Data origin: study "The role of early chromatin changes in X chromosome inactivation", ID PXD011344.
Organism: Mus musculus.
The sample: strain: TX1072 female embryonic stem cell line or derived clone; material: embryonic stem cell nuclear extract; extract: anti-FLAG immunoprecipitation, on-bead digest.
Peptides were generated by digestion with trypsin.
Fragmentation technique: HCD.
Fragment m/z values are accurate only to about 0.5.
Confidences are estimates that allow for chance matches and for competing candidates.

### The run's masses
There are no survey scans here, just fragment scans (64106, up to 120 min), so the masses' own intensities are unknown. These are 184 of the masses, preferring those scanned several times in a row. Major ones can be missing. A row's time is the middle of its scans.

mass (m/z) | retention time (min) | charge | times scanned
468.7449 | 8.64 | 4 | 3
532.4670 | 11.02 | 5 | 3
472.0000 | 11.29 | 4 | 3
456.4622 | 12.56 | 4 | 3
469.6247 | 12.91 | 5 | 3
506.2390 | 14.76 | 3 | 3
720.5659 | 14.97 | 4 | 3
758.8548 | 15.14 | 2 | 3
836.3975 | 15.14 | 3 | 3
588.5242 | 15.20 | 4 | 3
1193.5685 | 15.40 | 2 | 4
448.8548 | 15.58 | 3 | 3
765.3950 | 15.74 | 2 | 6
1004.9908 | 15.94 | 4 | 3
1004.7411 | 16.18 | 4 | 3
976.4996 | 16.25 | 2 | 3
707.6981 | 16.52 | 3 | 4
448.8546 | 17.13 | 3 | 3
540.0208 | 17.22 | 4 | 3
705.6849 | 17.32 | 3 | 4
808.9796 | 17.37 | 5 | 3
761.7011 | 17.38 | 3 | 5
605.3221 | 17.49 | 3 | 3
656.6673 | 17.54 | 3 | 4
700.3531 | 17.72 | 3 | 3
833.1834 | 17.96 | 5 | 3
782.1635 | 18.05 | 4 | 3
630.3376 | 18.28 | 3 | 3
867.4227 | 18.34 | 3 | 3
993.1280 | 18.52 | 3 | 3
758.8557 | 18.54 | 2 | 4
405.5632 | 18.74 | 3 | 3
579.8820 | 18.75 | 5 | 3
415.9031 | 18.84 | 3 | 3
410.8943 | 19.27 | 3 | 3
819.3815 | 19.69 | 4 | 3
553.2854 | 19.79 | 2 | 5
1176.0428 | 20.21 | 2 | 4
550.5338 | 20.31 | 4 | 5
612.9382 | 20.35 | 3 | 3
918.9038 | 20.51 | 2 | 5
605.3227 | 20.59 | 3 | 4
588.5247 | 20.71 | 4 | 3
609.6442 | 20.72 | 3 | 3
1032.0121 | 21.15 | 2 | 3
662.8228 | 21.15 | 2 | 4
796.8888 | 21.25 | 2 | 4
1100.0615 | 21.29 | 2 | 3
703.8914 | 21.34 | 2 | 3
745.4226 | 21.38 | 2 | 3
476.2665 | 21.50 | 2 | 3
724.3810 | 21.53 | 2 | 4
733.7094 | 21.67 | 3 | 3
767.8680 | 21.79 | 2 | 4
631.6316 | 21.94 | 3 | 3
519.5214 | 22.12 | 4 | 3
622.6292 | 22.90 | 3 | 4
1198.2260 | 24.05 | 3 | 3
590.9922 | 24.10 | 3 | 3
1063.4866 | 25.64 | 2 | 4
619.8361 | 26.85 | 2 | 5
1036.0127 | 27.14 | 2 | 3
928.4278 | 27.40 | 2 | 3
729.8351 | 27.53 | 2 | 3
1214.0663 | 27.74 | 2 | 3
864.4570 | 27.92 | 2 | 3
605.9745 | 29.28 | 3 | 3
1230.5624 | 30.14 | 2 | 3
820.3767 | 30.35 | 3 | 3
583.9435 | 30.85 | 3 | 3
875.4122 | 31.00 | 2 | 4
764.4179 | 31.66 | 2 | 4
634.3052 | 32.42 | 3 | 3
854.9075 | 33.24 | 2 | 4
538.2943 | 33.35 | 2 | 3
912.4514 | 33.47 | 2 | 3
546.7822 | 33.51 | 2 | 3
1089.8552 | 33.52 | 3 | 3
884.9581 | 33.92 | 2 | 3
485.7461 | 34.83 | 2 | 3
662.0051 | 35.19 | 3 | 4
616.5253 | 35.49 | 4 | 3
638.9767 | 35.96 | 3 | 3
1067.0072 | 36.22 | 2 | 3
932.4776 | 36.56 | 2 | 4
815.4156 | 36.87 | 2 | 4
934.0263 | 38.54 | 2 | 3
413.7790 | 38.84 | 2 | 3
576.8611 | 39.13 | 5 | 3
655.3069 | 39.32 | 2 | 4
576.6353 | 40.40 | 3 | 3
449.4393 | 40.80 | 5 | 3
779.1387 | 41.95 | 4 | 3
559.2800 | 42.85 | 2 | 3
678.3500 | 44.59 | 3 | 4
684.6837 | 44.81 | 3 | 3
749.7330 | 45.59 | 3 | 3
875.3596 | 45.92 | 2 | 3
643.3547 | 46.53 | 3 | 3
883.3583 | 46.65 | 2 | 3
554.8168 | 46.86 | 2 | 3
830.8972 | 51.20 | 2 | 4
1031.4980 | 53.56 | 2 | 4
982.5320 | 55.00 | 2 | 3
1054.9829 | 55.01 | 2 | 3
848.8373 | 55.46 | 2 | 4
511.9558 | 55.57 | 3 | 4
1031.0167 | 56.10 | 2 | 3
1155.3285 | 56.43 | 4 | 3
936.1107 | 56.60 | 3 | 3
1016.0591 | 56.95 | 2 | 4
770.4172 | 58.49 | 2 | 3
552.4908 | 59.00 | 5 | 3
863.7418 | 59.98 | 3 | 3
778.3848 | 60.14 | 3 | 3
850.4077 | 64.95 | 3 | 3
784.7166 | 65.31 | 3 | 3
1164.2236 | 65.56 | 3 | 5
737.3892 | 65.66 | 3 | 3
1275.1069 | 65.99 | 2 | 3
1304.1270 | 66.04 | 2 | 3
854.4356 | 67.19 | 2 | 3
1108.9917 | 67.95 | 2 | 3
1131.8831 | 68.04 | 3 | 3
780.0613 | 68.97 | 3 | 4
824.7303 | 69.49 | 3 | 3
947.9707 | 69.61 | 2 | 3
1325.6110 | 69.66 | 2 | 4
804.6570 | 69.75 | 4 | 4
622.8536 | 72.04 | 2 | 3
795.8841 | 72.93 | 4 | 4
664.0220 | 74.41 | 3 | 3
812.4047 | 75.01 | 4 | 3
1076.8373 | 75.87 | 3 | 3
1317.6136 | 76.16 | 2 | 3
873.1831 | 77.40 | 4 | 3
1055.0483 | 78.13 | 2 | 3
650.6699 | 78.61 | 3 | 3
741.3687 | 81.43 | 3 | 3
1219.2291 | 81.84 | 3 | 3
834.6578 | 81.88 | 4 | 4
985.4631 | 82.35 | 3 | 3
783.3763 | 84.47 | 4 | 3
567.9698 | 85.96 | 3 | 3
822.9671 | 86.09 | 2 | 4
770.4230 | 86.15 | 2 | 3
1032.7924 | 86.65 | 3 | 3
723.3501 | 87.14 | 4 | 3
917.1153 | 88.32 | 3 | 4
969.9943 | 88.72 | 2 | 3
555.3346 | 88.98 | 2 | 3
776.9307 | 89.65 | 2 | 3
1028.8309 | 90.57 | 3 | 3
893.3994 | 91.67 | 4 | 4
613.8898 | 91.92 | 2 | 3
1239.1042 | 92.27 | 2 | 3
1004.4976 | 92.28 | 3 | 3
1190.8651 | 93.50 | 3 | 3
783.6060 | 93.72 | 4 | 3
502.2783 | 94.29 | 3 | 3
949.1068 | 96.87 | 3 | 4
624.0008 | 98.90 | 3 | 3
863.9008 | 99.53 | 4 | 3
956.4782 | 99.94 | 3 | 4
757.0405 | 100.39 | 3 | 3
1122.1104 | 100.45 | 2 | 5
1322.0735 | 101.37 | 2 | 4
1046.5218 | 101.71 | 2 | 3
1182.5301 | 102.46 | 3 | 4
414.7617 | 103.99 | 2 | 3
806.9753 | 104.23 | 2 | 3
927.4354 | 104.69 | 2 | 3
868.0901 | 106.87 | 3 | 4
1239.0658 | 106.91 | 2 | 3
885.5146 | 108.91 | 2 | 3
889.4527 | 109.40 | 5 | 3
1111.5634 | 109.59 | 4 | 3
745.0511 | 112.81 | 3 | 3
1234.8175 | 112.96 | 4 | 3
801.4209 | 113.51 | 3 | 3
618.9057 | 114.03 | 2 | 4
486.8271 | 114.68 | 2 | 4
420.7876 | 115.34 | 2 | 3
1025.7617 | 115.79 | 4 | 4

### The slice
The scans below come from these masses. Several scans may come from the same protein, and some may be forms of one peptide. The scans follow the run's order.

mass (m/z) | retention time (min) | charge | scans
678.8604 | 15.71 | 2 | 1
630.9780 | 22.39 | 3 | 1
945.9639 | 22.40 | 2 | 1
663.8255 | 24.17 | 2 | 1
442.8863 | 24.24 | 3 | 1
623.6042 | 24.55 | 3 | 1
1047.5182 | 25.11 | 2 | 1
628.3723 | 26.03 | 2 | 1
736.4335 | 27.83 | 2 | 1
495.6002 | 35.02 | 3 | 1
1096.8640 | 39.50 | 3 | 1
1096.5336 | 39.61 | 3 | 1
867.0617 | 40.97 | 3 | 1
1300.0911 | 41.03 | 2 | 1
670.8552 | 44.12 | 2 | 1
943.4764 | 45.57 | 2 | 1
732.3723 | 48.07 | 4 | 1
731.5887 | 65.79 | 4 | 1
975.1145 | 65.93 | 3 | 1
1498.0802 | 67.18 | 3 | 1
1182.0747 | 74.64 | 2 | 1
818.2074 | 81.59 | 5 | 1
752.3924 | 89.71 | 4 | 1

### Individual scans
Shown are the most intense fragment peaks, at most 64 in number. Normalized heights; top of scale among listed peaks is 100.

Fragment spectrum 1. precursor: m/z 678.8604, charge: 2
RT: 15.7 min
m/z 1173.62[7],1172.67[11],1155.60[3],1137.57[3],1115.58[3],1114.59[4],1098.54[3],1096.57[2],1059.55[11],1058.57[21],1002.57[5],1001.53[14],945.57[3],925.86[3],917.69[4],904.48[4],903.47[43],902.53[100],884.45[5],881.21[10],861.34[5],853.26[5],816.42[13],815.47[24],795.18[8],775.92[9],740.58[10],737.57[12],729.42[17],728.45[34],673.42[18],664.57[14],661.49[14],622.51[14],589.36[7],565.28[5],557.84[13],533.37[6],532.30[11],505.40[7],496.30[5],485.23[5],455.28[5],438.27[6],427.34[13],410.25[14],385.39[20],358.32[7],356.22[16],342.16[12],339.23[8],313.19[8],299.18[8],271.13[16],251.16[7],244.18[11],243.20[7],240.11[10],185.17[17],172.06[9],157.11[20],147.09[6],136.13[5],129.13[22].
Assignments: {"147.09": "y1 +K", "244.18": "y2 +P", "358.32": "y3 +N", "532.30": "y5 +SS", "728.45": "y7 +PV", "815.47": "y8 +S", "902.53": "y9 +S", "1001.53": "y10 +V", "1058.57": "y11 +G", "1172.67": "y12 +N", "185.17": "b2 +AL", "299.18": "b3 +N", "356.22": "b4 +G", "455.28": "b5 +V", "129.13": "y1-H2O", "884.45": "y9-H2O", "1155.60": "y12-NH3", "339.23": "b4-NH3", "438.27": "b5-NH3", "1096.57": "b12-NH3", "157.11": "a2", "271.13": "a3", "427.34": "a5", "729.42": "y7 M+1", "816.42": "y8 M+1", "903.47": "y9 M+1", "1002.57": "y10 M+1", "1059.55": "y11 M+1", "1173.62": "y12 M+1"}
Leading candidate: ALNGVSSPVSSNPK [0.99]
Source protein: Protein phosphatase 1 regulatory subunit 12C (Ppp1r12c, Q3UMT1)

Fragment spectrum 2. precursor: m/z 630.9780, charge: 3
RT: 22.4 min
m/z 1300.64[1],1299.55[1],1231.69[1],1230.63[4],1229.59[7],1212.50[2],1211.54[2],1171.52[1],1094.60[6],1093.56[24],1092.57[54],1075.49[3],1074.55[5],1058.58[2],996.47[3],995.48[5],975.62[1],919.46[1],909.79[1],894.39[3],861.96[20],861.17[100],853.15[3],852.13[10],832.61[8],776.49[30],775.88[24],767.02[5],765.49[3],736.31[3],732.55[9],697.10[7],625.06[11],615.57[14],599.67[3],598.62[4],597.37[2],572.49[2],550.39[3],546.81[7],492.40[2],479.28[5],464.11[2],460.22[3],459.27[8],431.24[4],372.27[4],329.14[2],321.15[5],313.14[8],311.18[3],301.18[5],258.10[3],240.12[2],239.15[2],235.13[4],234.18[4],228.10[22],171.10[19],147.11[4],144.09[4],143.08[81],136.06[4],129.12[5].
Assignments: {"147.11": "y1 +K", "234.18": "y2 +S", "321.15": "y3 +S", "479.28": "y5 +GT", "240.12": "y5^2", "550.39": "y6 +A", "894.39": "y9 +TEN", "995.48": "y10 +T", "1092.57": "y11 +P", "546.81": "y11^2", "1229.59": "y12 +H", "615.57": "y12^2", "732.55": "y14^2 +AY", "775.88": "y15^2 +S", "832.61": "y16^2 +L", "861.17": "y17^2 +G", "171.10": "b2 +GI", "228.10": "b3 +G", "129.12": "y1-H2O", "1074.55": "y11-H2O", "852.13": "y17-H2O^2", "143.08": "a2", "313.14": "a4", "625.06": "prec-H2O^3", "136.06": "imm. Y", "996.47": "y10 M+1", "1093.56": "y11 M+1", "1230.63": "y12 M+1"}
Leading candidate: GIGLSAYHPTTENAGTSSK [0.99]
Source protein: Adenomatous polyposis coli protein (Apc, Q61315)

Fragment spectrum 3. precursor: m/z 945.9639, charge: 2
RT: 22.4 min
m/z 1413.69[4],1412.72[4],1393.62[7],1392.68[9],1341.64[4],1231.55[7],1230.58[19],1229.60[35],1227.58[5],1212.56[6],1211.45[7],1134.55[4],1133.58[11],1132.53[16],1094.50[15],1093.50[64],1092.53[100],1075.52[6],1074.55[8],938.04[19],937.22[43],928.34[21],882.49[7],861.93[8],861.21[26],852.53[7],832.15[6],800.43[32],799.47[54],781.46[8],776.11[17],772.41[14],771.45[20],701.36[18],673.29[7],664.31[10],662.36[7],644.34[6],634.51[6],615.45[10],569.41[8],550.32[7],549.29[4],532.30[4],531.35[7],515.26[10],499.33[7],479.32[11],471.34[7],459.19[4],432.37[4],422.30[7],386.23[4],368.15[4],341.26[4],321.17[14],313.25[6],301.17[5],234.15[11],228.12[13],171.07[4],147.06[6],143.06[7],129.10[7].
The same neutral mass as scan 2, in a different charge state and at about the same time. Shared peaks include scan 2's y3, y5, y6, y11, y12, y12^2, y15^2 and y17^2.
Assignments: {"147.06": "y1 +K", "234.15": "y2 +S", "321.17": "y3 +S", "422.30": "y4 +T", "479.32": "y5 +G", "550.32": "y6 +A", "664.31": "y7 +N", "1092.53": "y11", "1229.60": "y12 +H", "615.45": "y12^2", "1392.68": "y13 +Y", "776.11": "y15^2 +SA", "861.21": "y17^2 +GL", "171.07": "b2 +GI", "228.12": "b3 +G", "341.26": "b4 +L", "499.33": "b6 +SA", "662.36": "b7 +Y", "799.47": "b8 +H", "1227.58": "b12", "1341.64": "b13 +N", "1412.72": "b14 +A", "129.10": "y1-H2O", "1074.55": "y11-H2O", "644.34": "b7-H2O", "781.46": "b8-H2O", "143.06": "a2", "313.25": "a4", "471.34": "a6", "634.51": "a7", "771.45": "a8", "937.22": "prec-H2O^2", "800.43": "b8 M+1", "1093.50": "y11 M+1", "1230.58": "y12 M+1", "1393.62": "y13 M+1", "1413.69": "b14 M+1"}
Leading candidate: GIGLSAYHPTTENAGTSSK [0.99]
Source protein: Adenomatous polyposis coli protein (Apc, Q61315)

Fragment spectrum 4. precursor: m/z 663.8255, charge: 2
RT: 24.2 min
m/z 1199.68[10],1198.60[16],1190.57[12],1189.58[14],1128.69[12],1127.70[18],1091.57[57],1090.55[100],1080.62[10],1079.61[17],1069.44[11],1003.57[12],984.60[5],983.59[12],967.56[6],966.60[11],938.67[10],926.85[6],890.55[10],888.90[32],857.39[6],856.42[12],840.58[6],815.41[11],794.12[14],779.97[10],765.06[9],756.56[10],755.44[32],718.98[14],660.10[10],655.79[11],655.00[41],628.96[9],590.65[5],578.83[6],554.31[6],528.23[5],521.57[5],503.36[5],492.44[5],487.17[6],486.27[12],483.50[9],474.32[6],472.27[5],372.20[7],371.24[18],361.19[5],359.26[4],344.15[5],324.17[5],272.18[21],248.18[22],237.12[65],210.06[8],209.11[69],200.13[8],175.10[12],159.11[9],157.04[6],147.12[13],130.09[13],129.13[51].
Assignments: {"175.10": "y1 +R", "272.18": "y2 +P", "371.24": "y3 +V", "486.27": "y4 +D", "755.44": "y7 +PGD", "856.42": "y8 +T", "1003.57": "y9 +F", "1090.55": "y10 +S", "1189.58": "y11 +V", "237.12": "b2 +HV", "324.17": "b3 +S", "528.23": "b10^2", "157.04": "y1-H2O", "554.31": "b5-H2O", "209.11": "a2", "655.00": "prec-H2O^2", "756.56": "y7 M+1", "857.39": "y8 M+1", "1091.57": "y10 M+1", "1190.57": "y11 M+1"}
Leading candidate: HVSFTPGDDVPR [0.99]
Source protein: Adenomatous polyposis coli protein (Apc, Q61315)

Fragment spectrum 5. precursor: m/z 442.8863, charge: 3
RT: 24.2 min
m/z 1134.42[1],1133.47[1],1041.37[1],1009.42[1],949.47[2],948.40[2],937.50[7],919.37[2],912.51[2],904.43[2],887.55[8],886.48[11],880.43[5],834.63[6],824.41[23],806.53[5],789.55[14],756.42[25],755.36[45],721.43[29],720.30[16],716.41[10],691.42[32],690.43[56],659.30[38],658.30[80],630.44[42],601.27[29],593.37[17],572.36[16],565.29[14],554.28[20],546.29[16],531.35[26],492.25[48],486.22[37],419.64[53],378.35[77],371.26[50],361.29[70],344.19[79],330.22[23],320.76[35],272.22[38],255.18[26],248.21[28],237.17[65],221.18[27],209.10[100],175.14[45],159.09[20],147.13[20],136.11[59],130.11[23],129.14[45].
The same neutral mass as scan 4, at another charge and at about the same time. The peaks in common include that scan's b2, y1, y2, y3, y4 and y7.
Assignments: {"175.14": "y1 +R", "272.22": "y2 +P", "371.26": "y3 +V", "486.22": "y4 +D", "601.27": "y5 +D", "658.30": "y6 +G", "755.36": "y7 +P", "378.35": "y7^2", "237.17": "b2 +HV", "572.36": "b5 +SFT", "255.18": "y2-NH3", "554.28": "b5-H2O", "209.10": "a2", "659.30": "y6 M+1", "756.42": "y7 M+1"}
Leading candidate: HVSFTPGDDVPR [0.99]
Source protein: Adenomatous polyposis coli protein (Apc, Q61315)

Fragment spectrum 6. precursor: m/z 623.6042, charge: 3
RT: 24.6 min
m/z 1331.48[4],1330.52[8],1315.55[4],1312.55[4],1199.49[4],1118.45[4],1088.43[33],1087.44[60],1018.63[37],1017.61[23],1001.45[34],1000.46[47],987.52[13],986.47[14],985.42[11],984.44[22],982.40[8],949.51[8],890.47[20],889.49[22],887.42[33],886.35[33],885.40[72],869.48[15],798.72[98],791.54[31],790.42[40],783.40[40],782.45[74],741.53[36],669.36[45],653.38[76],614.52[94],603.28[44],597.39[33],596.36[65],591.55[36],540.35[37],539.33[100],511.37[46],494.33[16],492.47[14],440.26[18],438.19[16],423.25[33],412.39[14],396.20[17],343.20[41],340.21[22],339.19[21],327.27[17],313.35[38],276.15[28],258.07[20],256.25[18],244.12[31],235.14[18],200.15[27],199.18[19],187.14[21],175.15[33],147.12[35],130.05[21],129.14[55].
Assignments: {"147.12": "y1 +K", "276.15": "y2 +E", "423.25": "y3 +F", "669.36": "y5 +DM", "885.40": "y7 +SE", "1000.46": "y8 +D", "1087.44": "y9 +S", "1330.52": "y12 +GGE", "343.20": "b3 +REG", "440.26": "b4 +P", "539.33": "b5 +V", "596.36": "b6 +G", "653.38": "b7 +G", "327.27": "b7^2", "782.45": "b8 +E", "869.48": "b9 +S", "984.44": "b10 +D", "1315.55": "b13 +SED", "982.40": "y8-H2O", "1199.49": "y10-NH3", "1312.55": "y12-H2O", "129.14": "a1 or y1-H2O", "540.35": "b5 M+1", "597.39": "b6 M+1", "783.40": "b8 M+1", "886.35": "y7 M+1", "985.42": "b10 M+1", "1001.45": "y8 M+1", "1088.43": "y9 M+1", "1331.48": "y12 M+1"}
Leading candidate: REGPVGGESDSEDMFEK [0.99]
Source protein: Microtubule cross-linking factor 1 (Mtcl1, Q3UHU5)

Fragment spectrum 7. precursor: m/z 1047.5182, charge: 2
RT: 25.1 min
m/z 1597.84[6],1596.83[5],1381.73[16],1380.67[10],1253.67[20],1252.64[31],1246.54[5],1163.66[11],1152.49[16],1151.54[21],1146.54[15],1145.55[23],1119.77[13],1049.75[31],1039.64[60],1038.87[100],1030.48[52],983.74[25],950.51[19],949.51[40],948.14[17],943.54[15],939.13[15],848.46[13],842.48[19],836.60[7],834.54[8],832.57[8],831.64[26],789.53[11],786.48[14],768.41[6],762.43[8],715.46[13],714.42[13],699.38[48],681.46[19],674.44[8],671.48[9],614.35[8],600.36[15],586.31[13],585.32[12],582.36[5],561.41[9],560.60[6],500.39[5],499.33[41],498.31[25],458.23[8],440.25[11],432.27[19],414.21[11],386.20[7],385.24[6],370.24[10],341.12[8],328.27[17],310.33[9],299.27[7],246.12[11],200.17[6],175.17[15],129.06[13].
Assignments: {"175.17": "y1 +R", "246.12": "y2 +A", "432.27": "y4 +SV", "561.41": "y5 +E", "674.44": "y6 +L", "848.46": "y8 +SS", "949.51": "y9 +T", "1151.54": "y11 +SD", "1252.64": "y12 +T", "1380.67": "y13 +Q", "1596.83": "y15 +SE", "948.14": "y18^2 +QGL", "983.74": "y19^2 +A", "200.17": "b2 +KA", "328.27": "b3 +Q", "385.24": "b4 +G", "498.31": "b5 +L", "585.32": "b6 +S", "714.42": "b7 +E", "842.48": "b8 +Q", "943.54": "b9 +T", "1030.48": "b10 +S", "1145.55": "b11 +D", "1246.54": "b12 +T", "414.21": "y4-H2O", "939.13": "y18-H2O^2", "310.33": "b3-H2O", "1038.87": "prec-H2O^2", "950.51": "y9 M+1", "1146.54": "b11 M+1", "1152.49": "y11 M+1", "1253.67": "y12 M+1", "1597.84": "y15 M+1"}
Leading candidate: KAQGLSEQTSDTSSLESVAR [0.99]
Source protein: Transcriptional repressor NF-X1 (Nfx1, B1AY10)

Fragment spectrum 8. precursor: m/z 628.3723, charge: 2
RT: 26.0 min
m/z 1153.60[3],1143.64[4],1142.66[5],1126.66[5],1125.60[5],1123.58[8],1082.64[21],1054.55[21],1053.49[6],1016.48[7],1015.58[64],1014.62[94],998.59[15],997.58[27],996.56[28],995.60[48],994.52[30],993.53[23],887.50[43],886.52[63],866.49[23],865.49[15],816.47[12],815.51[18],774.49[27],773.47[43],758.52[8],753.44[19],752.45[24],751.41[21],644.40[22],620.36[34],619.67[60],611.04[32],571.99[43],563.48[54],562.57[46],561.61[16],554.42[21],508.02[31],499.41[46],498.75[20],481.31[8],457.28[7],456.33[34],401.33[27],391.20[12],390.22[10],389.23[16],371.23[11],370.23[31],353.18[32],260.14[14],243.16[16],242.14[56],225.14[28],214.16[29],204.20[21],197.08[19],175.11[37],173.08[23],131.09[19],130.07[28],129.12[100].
Assignments: {"175.11": "y1 +R", "401.33": "y3 +IL", "644.40": "y5 +KD", "773.47": "y6 +E", "886.52": "y7 +I", "1014.62": "y8 +Q", "508.02": "y8^2", "1142.66": "y9 +Q", "571.99": "y9^2", "242.14": "b2 +IQ", "370.23": "b3 +Q", "1125.60": "y9-NH3", "225.14": "b2-NH3", "353.18": "b3-NH3", "214.16": "a2", "619.67": "prec-H2O^2", "620.36": "prec-NH3^2", "371.23": "b3 M+1", "774.49": "y6 M+1", "887.50": "y7 M+1", "1015.58": "y8 M+1", "1126.66": "y9-NH3 M+1", "1143.64": "y9 M+1"}
Leading candidate: IQQIEKDILR [0.99]
Source protein: Adenomatous polyposis coli protein (Apc, Q61315)

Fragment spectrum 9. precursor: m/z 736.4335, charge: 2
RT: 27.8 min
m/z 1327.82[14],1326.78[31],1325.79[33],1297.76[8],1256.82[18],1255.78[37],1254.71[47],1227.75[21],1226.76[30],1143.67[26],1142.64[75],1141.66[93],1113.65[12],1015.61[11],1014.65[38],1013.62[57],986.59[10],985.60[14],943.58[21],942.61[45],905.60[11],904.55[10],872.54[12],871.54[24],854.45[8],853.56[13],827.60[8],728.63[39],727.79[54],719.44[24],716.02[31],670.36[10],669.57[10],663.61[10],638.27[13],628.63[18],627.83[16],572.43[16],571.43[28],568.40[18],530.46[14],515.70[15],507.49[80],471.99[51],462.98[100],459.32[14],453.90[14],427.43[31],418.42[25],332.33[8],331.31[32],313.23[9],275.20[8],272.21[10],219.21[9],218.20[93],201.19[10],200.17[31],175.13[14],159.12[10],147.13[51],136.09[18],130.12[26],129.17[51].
Assignments: {"147.13": "y1 +K", "218.20": "y2 +A", "331.31": "y3 +I", "459.32": "y4 +Q", "530.46": "y5 +A", "904.55": "y9", "568.40": "b5", "669.57": "b6 +T", "871.54": "b8 +TT", "942.61": "b9 +A", "471.99": "b9^2", "1013.62": "b10 +A", "507.49": "b10^2", "1141.66": "b11 +Q", "571.43": "b11^2", "1254.71": "b12 +I", "1325.79": "b13 +A", "663.61": "b13^2", "200.17": "y2-H2O", "313.23": "y3-H2O", "853.56": "b8-H2O", "129.17": "a1", "985.60": "a10", "1113.65": "a11", "1297.76": "y13-H2O or a13", "727.79": "prec-H2O^2", "854.45": "b8-H2O M+1", "872.54": "b8 M+1", "943.58": "b9 M+1", "1014.65": "b10 M+1", "1142.64": "b11 M+1", "1255.78": "b12 M+1", "1326.78": "b13 M+1"}
Leading candidate: RGLQITTTAAQIAK [0.99]
Source protein: Adenomatous polyposis coli protein (Apc, Q61315)

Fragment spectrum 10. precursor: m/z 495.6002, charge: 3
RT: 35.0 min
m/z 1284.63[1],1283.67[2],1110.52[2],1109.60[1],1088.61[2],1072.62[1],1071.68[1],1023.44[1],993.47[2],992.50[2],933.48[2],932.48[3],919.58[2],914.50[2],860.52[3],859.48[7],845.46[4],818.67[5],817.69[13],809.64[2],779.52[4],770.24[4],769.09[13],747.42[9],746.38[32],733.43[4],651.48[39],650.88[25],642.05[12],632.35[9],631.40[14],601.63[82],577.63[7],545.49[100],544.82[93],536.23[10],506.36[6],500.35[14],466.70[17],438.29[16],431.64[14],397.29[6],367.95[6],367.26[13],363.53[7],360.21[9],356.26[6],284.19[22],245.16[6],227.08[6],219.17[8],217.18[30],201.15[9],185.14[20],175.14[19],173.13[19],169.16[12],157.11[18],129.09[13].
Assignments: {"175.14": "y1 +R", "733.43": "y6", "367.26": "y6^2", "431.64": "y7^2 +E", "1088.61": "y9 +PE", "544.82": "y9^2", "601.63": "y10^2 +L", "650.88": "y11^2 +V", "466.70": "y12^3 +P", "185.14": "b2 +SP", "284.19": "b3 +V", "397.29": "b4 +L", "845.46": "y7-NH3", "642.05": "y11-H2O^2", "157.11": "a2 or y1-H2O"}
Leading candidate: SPVLPEEAPFSRR [0.99]
Source protein: Protein phosphatase 1 regulatory subunit 12C (Ppp1r12c, Q3UMT1)

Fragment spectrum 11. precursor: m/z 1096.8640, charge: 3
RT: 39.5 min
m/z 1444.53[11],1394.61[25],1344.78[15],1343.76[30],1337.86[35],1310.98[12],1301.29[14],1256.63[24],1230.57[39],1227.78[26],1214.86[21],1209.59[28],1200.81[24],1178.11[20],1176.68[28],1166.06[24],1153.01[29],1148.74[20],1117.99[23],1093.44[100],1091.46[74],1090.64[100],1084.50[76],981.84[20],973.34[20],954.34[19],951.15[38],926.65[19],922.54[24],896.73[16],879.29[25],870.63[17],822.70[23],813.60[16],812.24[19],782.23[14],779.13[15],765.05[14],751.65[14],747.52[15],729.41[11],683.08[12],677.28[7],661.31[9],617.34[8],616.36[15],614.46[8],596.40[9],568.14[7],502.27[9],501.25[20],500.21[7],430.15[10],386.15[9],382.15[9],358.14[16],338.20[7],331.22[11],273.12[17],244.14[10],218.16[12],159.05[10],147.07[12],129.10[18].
Assignments: {"147.07": "y1 +K", "218.16": "y2 +A", "331.22": "y3 +L", "616.36": "y6 +NGN", "747.52": "y7 +M", "1093.44": "y11", "1256.63": "y12 +Y", "1343.76": "y13 +S", "1444.53": "y14 +T", "1166.06": "y23^2", "1230.57": "y24^2 +E", "159.05": "b2 +AS", "273.12": "b3 +N", "386.15": "b4 +L", "501.25": "b5 +D", "614.46": "b6 +L", "879.29": "b17^2", "973.34": "b19^2 +ST", "129.10": "y1-H2O", "729.41": "y7-H2O", "596.40": "b6-H2O", "870.63": "b17-H2O^2", "1176.68": "b23-H2O^2", "1394.61": "y27^2 or b27^2", "617.34": "y6 M+1", "1344.78": "y13 M+1"}
Leading candidate: ASNLDLSKERGEQ[Deamidated]GASLSTSYSSTAMNGNLAK [0.50] or ASNLDLSKERGEQGASLSTSYSSTAMNGNLAK at M+1 [0.30]
Source protein: APC membrane recruitment protein 1 (Amer1, Q7TS75), if the peptide is right

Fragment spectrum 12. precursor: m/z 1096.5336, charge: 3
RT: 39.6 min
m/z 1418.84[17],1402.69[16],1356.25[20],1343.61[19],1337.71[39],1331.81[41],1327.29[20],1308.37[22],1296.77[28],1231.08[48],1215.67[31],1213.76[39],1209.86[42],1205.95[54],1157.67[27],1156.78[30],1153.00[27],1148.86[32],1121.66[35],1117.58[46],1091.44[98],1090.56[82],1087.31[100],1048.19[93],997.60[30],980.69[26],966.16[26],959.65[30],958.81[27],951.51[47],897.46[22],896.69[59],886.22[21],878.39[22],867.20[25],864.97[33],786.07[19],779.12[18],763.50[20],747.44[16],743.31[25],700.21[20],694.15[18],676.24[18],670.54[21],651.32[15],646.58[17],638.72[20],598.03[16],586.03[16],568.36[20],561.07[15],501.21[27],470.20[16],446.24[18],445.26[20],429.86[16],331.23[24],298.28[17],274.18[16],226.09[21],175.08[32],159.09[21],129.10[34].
Assignments: {"331.23": "y3 +LAK", "445.26": "y4 +N", "747.44": "y7 +MNG", "1343.61": "y13", "1087.31": "y22^2", "1337.71": "y26^2", "159.09": "b2 +AS", "501.21": "b5 +NLD", "651.32": "b12^2", "743.31": "b14^2 +QG", "779.12": "b15^2 +A", "1048.19": "b31^3", "129.10": "y1-H2O", "1156.78": "y23-H2O^2", "1090.56": "prec-H2O^3"}
Leading candidate: ASNLDLSKERGEQGASLSTSYSSTAMNGNLAK [0.90]
Source protein: APC membrane recruitment protein 1 (Amer1, Q7TS75)

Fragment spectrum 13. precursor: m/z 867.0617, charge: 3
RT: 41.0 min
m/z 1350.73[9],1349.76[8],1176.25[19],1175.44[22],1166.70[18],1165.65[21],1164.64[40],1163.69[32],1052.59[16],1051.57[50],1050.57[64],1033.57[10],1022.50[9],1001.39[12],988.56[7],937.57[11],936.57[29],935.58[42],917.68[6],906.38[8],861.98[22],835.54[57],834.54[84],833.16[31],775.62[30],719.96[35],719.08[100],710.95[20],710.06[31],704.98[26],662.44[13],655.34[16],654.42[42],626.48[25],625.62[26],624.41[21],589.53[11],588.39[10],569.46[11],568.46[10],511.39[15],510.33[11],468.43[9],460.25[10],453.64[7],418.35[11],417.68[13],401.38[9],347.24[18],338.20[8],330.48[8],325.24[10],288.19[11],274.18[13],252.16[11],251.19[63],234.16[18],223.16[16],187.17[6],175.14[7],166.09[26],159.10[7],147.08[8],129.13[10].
Assignments: {"147.08": "y1 +K", "347.24": "y3 +SL", "510.33": "y4 +Y", "624.41": "y5 +N", "834.54": "y7 +PI", "935.58": "y8 +T", "468.43": "y8^2", "1050.57": "y9 +D", "1163.69": "y10 +L", "1349.76": "y12 +GE", "1175.44": "y21^2", "251.19": "b2 +IH", "338.20": "b3 +S", "906.38": "b8", "453.64": "b8^2", "511.39": "b9^2 +D", "568.46": "b10^2 +N", "654.42": "b12^2 +DG", "719.08": "b13^2 +E", "775.62": "b14^2 +L", "833.16": "b15^2 +D", "589.53": "b16^3 +T", "988.56": "b18^2 +PI", "129.13": "y1-H2O", "917.68": "y8-H2O", "1033.57": "y9-NH3", "710.06": "b13-H2O^2", "223.16": "a2", "417.68": "b11^3 or y7^2", "835.54": "y7 M+1", "936.57": "y8 M+1", "1051.57": "y9 M+1"}
Leading candidate: IHSANHMDDNDGELDTPINYSLK [0.99]
Source protein: Adenomatous polyposis coli protein (Apc, Q61315)

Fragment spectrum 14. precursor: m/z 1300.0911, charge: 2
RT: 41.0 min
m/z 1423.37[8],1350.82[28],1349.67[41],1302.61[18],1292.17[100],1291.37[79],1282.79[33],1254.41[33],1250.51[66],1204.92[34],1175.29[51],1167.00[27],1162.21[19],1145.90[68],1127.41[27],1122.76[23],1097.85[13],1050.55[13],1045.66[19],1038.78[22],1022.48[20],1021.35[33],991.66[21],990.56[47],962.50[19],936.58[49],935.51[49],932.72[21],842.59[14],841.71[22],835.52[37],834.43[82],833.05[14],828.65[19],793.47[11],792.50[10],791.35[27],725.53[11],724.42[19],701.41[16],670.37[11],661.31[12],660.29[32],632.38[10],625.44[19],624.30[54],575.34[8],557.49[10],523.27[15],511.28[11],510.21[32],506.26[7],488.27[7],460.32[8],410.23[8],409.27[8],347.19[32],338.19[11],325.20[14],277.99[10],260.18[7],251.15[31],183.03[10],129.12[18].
The same neutral mass as scan 13, at another charge and at about the same time. Shared peaks include scan 13's y3, y4, y5, y7, y8, y9, y12 and y21^2.
Assignments: {"260.18": "y2 +LK", "347.19": "y3 +S", "510.21": "y4 +Y", "624.30": "y5 +N", "834.43": "y7 +PI", "935.51": "y8 +T", "1050.55": "y9 +D", "1349.67": "y12 +GEL", "1175.29": "y21^2", "251.15": "b2 +IH", "338.19": "b3 +S", "409.27": "b4 +A", "523.27": "b5 +N", "660.29": "b6 +H", "791.35": "b7 +M", "1021.35": "b9 +DD", "1250.51": "b11 +ND", "833.05": "b15^2", "1045.66": "b19^2", "129.12": "y1-H2O", "506.26": "b5-NH3", "632.38": "a6", "1291.37": "prec-H2O^2", "511.28": "y4 M+1", "625.44": "y5 M+1", "661.31": "b6 M+1", "792.50": "b7 M+1", "835.52": "y7 M+1", "1022.48": "b9 M+1", "1350.82": "y12 M+1"}
Leading candidate: IHSANHMDDNDGELDTPINYSLK [0.99]
Source protein: Adenomatous polyposis coli protein (Apc, Q61315)

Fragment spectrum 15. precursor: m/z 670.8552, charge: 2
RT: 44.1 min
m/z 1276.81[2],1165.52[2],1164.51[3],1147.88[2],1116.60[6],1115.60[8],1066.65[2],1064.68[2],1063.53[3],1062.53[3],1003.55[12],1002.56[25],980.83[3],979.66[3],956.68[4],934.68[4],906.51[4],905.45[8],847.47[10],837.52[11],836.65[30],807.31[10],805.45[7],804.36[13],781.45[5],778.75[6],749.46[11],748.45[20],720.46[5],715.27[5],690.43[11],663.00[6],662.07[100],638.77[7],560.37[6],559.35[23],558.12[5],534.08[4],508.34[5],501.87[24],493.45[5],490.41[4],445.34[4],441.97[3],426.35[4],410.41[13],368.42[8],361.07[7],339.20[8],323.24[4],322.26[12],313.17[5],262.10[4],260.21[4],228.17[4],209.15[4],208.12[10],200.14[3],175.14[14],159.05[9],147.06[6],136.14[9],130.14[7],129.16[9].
Assignments: {"175.14": "y1 +R", "262.10": "y2 +S", "559.35": "y5 +PSI", "690.43": "y6 +M", "804.36": "y7 +N", "905.45": "y8 +T", "1002.56": "y9 +P", "501.87": "y9^2", "1115.60": "y10 +L", "339.20": "b3 +QPL", "445.34": "y4-NH3", "208.12": "b2-H2O", "322.26": "b3-NH3", "1062.53": "b10-NH3", "662.07": "prec-H2O^2", "560.37": "y5 M+1", "805.45": "y7 M+1", "906.51": "y8 M+1", "1003.55": "y9 M+1", "1116.60": "y10 M+1"}
Leading candidate: QPLPTNMPSISR [0.99]
Source protein: Adenomatous polyposis coli protein (Apc, Q61315)

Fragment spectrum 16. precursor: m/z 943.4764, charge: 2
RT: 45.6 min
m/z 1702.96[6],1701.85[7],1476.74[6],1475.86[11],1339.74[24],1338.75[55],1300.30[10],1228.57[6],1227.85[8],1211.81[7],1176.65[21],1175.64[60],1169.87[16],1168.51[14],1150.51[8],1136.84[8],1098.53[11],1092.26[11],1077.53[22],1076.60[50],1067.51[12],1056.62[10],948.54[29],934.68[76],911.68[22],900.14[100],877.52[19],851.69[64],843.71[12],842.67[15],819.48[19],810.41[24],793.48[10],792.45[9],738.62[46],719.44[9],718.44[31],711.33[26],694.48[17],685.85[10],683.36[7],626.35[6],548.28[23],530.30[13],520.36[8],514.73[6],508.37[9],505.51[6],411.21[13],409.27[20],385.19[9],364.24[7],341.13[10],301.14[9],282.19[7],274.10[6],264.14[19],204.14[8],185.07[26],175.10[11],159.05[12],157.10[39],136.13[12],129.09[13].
Assignments: {"175.10": "y1 +R", "409.27": "y3 +FS", "508.37": "y4 +V", "718.44": "y6 +PL", "819.48": "y7 +T", "948.54": "y8 +E", "1076.60": "y9 +Q", "1175.64": "y10 +V", "1338.75": "y11 +Y", "1475.86": "y12 +H", "738.62": "y12^2", "1701.85": "y14 +PE", "851.69": "y14^2", "900.14": "y15^2 +P", "185.07": "b2 +SP", "282.19": "b3 +P", "411.21": "b4 +E", "548.28": "b5 +H", "711.33": "b6 +Y", "810.41": "b7 +V", "1067.51": "b9 +QE", "1168.51": "b10 +T", "842.67": "y14-H2O^2", "264.14": "b3-H2O", "530.30": "b5-H2O", "792.45": "b7-H2O", "1150.51": "b10-H2O", "157.10": "a2", "520.36": "a5", "683.36": "a6", "934.68": "prec-H2O^2", "136.13": "imm. Y", "719.44": "y6 M+1", "1077.53": "y9 M+1", "1176.65": "y10 M+1", "1339.74": "y11 M+1", "1476.74": "y12 M+1", "1702.96": "y14 M+1"}
Leading candidate: SPPEHYVQETPLVFSR [0.99]
Source protein: Adenomatous polyposis coli protein (Apc, Q61315)

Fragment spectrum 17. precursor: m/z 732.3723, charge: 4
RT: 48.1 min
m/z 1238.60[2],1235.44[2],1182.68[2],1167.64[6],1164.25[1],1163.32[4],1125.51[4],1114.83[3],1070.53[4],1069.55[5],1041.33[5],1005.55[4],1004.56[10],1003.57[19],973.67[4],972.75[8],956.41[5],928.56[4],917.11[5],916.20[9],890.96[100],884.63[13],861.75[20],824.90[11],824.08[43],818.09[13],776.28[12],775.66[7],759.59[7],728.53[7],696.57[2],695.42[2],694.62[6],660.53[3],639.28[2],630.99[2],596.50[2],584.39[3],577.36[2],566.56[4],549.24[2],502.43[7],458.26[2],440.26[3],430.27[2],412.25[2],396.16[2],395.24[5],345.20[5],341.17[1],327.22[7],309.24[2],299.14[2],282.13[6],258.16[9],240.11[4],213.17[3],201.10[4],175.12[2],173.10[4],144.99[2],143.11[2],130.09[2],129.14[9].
Assignments: {"175.12": "y1 +R", "1003.57": "y9", "502.43": "y9^2", "566.56": "y10^2 +K", "630.99": "y11^2 +E", "916.20": "y16^2", "972.75": "y17^2 +L", "1041.33": "y18^2 +H", "1163.32": "y20^2 +PF", "861.75": "y23^3 +LGS", "144.99": "b2 +SG", "258.16": "b3 +I", "345.20": "b4 +S", "458.26": "b5 +L", "884.63": "y24-H2O^3", "240.11": "b3-H2O", "327.22": "b4-H2O", "584.39": "b7-H2O", "824.08": "y22^3 or b23^3", "1004.56": "y9 M+1"}
Leading candidate: SGISLGSPFHLTPDQEEKPFTSNKGPR [0.99]
Source protein: Adenomatous polyposis coli protein (Apc, Q61315)

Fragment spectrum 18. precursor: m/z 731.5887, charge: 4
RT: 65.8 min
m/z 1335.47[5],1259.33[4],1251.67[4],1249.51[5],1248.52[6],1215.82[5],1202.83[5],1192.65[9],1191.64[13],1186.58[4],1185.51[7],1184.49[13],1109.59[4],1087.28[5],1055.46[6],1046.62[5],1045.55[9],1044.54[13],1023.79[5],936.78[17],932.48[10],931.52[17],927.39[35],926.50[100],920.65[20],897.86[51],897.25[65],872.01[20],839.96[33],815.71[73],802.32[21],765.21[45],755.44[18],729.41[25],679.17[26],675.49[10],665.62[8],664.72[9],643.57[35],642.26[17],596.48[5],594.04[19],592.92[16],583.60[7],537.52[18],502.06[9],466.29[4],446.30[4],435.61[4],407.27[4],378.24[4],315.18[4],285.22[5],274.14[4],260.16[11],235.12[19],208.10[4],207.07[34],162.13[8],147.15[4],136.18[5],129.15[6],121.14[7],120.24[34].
Assignments: {"147.15": "y1 +K", "260.16": "y2 +I", "446.30": "y4 +GE", "931.52": "y8", "466.29": "y8^2", "1044.54": "y9 +L", "1191.64": "y10 +F", "596.48": "y10^2", "1023.79": "y17^2", "1202.83": "y20^2 +DDQ", "802.32": "y20^3", "839.96": "y21^3 +L", "897.25": "y23^3 +GD", "235.12": "b2 +FS", "407.27": "b4 +GD", "129.15": "y1-H2O", "274.14": "b3-H2O", "675.49": "b12-H2O^2", "207.07": "a2", "926.50": "y24^3 or b24^3", "120.24": "imm. F", "932.48": "y8 M+1", "1045.55": "y9 M+1", "1192.65": "y10 M+1"}
Leading candidate: FSGDLDDQTCREDLHFLFSNHGEIK [0.99]
Source protein: Lupus La protein homolog (Ssb, P32067)

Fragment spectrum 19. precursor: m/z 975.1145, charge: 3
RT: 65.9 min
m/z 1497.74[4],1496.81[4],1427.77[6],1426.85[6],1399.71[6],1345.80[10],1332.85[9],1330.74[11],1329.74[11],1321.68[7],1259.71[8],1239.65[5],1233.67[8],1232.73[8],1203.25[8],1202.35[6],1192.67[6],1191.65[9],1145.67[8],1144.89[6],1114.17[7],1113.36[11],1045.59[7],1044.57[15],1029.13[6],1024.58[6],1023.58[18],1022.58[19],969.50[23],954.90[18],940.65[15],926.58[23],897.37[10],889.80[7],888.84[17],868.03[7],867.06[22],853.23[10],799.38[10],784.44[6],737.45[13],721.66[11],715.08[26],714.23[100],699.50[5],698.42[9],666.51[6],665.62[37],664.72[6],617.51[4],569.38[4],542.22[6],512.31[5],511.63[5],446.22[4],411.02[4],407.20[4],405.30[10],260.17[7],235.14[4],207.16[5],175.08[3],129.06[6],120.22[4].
Same neutral mass as scan 18, at another charge and at about the same time. Shared peaks include scan 18's b2, b4, y2, y4, y9, y10 and y23^3.
Assignments: {"260.17": "y2 +IK", "446.22": "y4 +GE", "784.44": "y7 +SNH", "1044.57": "y9 +LF", "1191.65": "y10 +F", "721.66": "y12^2 +LH", "1144.89": "y19^2", "897.37": "y23^3", "235.14": "b2 +FS", "407.20": "b4 +GD", "867.06": "b15^2", "940.65": "b16^2 +F", "714.23": "b18^3 +LF", "1239.65": "b21^2 +SNH", "1332.85": "b23^2 +GE", "888.84": "b23^3", "129.06": "y1-H2O", "207.16": "a2", "926.58": "b24^3 or y24^3", "969.50": "prec-H2O^3", "1045.59": "y9 M+1", "1192.67": "y10 M+1"}
Leading candidate: FSGDLDDQTCREDLHFLFSNHGEIK [0.99]
Source protein: Lupus La protein homolog (Ssb, P32067)

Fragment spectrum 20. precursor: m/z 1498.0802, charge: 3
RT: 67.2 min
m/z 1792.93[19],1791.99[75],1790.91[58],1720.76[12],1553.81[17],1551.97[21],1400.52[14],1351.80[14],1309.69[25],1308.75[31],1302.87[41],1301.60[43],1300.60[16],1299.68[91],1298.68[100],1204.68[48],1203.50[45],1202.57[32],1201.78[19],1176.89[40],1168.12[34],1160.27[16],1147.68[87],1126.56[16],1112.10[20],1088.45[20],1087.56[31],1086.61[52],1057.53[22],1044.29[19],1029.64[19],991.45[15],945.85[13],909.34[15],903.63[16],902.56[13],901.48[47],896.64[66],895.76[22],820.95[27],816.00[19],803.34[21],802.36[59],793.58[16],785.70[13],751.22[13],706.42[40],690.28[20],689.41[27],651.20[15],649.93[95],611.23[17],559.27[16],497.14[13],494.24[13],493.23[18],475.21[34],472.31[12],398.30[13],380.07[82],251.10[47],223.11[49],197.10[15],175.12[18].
Assignments: -
Leading candidate: unassigned

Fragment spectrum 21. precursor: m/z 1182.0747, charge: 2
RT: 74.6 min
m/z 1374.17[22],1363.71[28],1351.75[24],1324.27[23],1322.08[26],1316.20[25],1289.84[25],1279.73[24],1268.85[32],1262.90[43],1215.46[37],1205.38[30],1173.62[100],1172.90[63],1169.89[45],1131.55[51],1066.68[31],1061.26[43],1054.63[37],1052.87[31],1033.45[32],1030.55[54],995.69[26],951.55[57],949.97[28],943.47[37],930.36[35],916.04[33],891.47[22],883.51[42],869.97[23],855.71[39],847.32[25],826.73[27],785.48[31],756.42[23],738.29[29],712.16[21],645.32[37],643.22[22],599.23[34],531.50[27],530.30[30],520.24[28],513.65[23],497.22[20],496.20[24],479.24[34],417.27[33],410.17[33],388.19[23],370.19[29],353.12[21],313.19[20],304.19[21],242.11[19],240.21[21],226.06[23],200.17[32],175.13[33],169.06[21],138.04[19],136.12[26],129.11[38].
Assignments: {"175.13": "y1 +R", "304.19": "y2 +E", "417.27": "y3 +L", "530.30": "y4 +L", "645.32": "y5 +D", "943.47": "y8 +GQI", "1030.55": "y9 +S", "1131.55": "y10 +T", "1363.71": "y12 +TM", "242.11": "b2 +QL", "370.19": "b3 +Q", "756.42": "b7", "353.12": "b3-NH3", "410.17": "b4-NH3", "496.20": "b5-H2O", "738.29": "b7-H2O", "1172.90": "prec-H2O^2"}
Leading candidate: QLQGSIEDETMTSGQIDLLER [0.99]
Source protein: Adenomatous polyposis coli protein (Apc, Q61315)

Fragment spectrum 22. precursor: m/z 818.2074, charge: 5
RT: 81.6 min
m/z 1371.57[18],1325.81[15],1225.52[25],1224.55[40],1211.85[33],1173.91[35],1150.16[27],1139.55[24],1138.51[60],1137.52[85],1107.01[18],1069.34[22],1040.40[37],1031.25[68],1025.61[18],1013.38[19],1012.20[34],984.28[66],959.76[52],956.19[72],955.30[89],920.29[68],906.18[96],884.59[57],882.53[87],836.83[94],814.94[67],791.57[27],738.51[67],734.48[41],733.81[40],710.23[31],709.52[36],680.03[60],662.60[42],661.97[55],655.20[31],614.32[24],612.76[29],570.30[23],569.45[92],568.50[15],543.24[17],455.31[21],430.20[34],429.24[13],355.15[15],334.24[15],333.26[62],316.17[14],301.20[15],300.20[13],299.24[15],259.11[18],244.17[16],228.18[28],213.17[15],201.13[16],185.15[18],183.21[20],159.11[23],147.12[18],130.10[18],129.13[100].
Assignments: {"147.12": "y1 +K", "333.26": "y2 +W", "709.52": "y5 +NFD", "355.15": "y5^2", "1137.52": "y9", "569.45": "y9^2", "1224.55": "y10 +S", "612.76": "y10^2", "1371.57": "y11 +F", "959.76": "y24^3", "1107.01": "y28^3", "1150.16": "y29^3 +E", "1173.91": "y30^3 +A", "228.18": "b2 +KV", "455.31": "b5 +GGI", "568.50": "b6 +L", "1325.81": "b13", "836.83": "b23^3", "882.53": "b24^3 +H", "906.18": "b25^3 +A", "984.28": "b27^3 +FS", "129.13": "y1-H2O", "316.17": "y2-NH3", "1031.25": "b19-H2O^2 or y26^3", "1040.40": "y8 or b19^2", "159.11": "imm. W", "1138.51": "y9 M+1", "1225.52": "y10 M+1"}
Leading candidate: KVGGILAEDLTLDLKDLQRPDSEHAFSPDSENFDWK at M+1 [0.85]
Source protein: a variant or close relative of Adenomatous polyposis coli protein (Apc, Q61315)

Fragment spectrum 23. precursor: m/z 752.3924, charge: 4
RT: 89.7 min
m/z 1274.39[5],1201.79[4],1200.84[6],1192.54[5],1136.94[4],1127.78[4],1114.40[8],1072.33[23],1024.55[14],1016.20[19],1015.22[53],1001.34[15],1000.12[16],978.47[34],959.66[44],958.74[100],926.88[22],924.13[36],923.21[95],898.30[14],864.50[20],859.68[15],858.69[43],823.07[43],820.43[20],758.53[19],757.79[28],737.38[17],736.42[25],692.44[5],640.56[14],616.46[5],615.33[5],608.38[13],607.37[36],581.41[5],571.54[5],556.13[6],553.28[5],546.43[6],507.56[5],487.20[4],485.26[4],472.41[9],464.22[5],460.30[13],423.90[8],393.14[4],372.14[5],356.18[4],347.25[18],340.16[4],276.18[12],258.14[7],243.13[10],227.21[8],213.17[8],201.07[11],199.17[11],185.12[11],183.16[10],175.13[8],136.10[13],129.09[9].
Assignments: {"175.13": "y1 +R", "276.18": "y2 +T", "347.25": "y3 +A", "460.30": "y4 +L", "607.37": "y5 +F", "736.42": "y6 +E", "864.50": "y7 +Q", "546.43": "y9^2 +LN", "129.09": "b2 +AG", "340.16": "b7^2", "640.56": "b12^2", "823.07": "b15^2 +FSM", "858.69": "b16^2 +A", "923.21": "b17^2 +E", "958.74": "b18^2 +A", "1015.22": "b19^2 +L", "1072.33": "b20^2 +N", "1200.84": "b22^2 +QE", "1274.39": "b23^2 +F", "258.14": "y2-H2O", "757.79": "b14^2 or b21^3", "978.47": "y8 or y17^2", "608.38": "y5 M+1"}
Leading candidate: AGALRLPSERLDFSMAEALNQEFLATR [0.99]
Source protein: Peripherin (Prph, P15331)

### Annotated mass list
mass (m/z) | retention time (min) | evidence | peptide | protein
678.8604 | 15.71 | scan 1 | ALNGVSSPVSSNPK | Ppp1r12c
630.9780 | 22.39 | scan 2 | GIGLSAYHPTTENAGTSSK | Apc
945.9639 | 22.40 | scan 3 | GIGLSAYHPTTENAGTSSK | Apc
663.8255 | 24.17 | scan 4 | HVSFTPGDDVPR | Apc
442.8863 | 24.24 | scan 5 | HVSFTPGDDVPR | Apc
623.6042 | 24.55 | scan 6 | REGPVGGESDSEDMFEK | Mtcl1
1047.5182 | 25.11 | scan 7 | KAQGLSEQTSDTSSLESVAR | Nfx1
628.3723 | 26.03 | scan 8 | IQQIEKDILR | Apc
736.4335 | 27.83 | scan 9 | RGLQITTTAAQIAK | Apc
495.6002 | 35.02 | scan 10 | SPVLPEEAPFSRR | Ppp1r12c
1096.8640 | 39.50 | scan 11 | ASNLDLSKERGEQ[Deamidated]GASLSTSYSSTAMNGNLAK (only a guess) | Amer1, if the peptide is right
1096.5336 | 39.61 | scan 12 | ASNLDLSKERGEQGASLSTSYSSTAMNGNLAK | Amer1
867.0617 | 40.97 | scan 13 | IHSANHMDDNDGELDTPINYSLK | Apc
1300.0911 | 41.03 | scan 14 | IHSANHMDDNDGELDTPINYSLK | Apc
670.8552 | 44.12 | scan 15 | QPLPTNMPSISR | Apc
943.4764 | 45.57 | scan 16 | SPPEHYVQETPLVFSR | Apc
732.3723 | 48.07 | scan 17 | SGISLGSPFHLTPDQEEKPFTSNKGPR | Apc
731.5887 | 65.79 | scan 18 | FSGDLDDQTCREDLHFLFSNHGEIK | Ssb
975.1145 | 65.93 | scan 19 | FSGDLDDQTCREDLHFLFSNHGEIK | Ssb
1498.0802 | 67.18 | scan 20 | unassigned | -
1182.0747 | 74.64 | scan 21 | QLQGSIEDETMTSGQIDLLER | Apc
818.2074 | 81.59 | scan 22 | KVGGILAEDLTLDLKDLQRPDSEHAFSPDSENFDWK at M+1 | a variant or close relative of Apc
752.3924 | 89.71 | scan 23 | AGALRLPSERLDFSMAEALNQEFLATR | Prph

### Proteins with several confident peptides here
- Scans 1 and 10: 2 peptides of Protein phosphatase 1 regulatory subunit 12C (Ppp1r12c, Q3UMT1). These scans cover residues 397-423 of its 782 residues.
- Scans 2, 3, 4, 5, 8, 9, 13, 14, 15, 16, 17, 21 and 22: 10 peptides of Adenomatous polyposis coli protein (Apc, Q61315) or of its close relatives.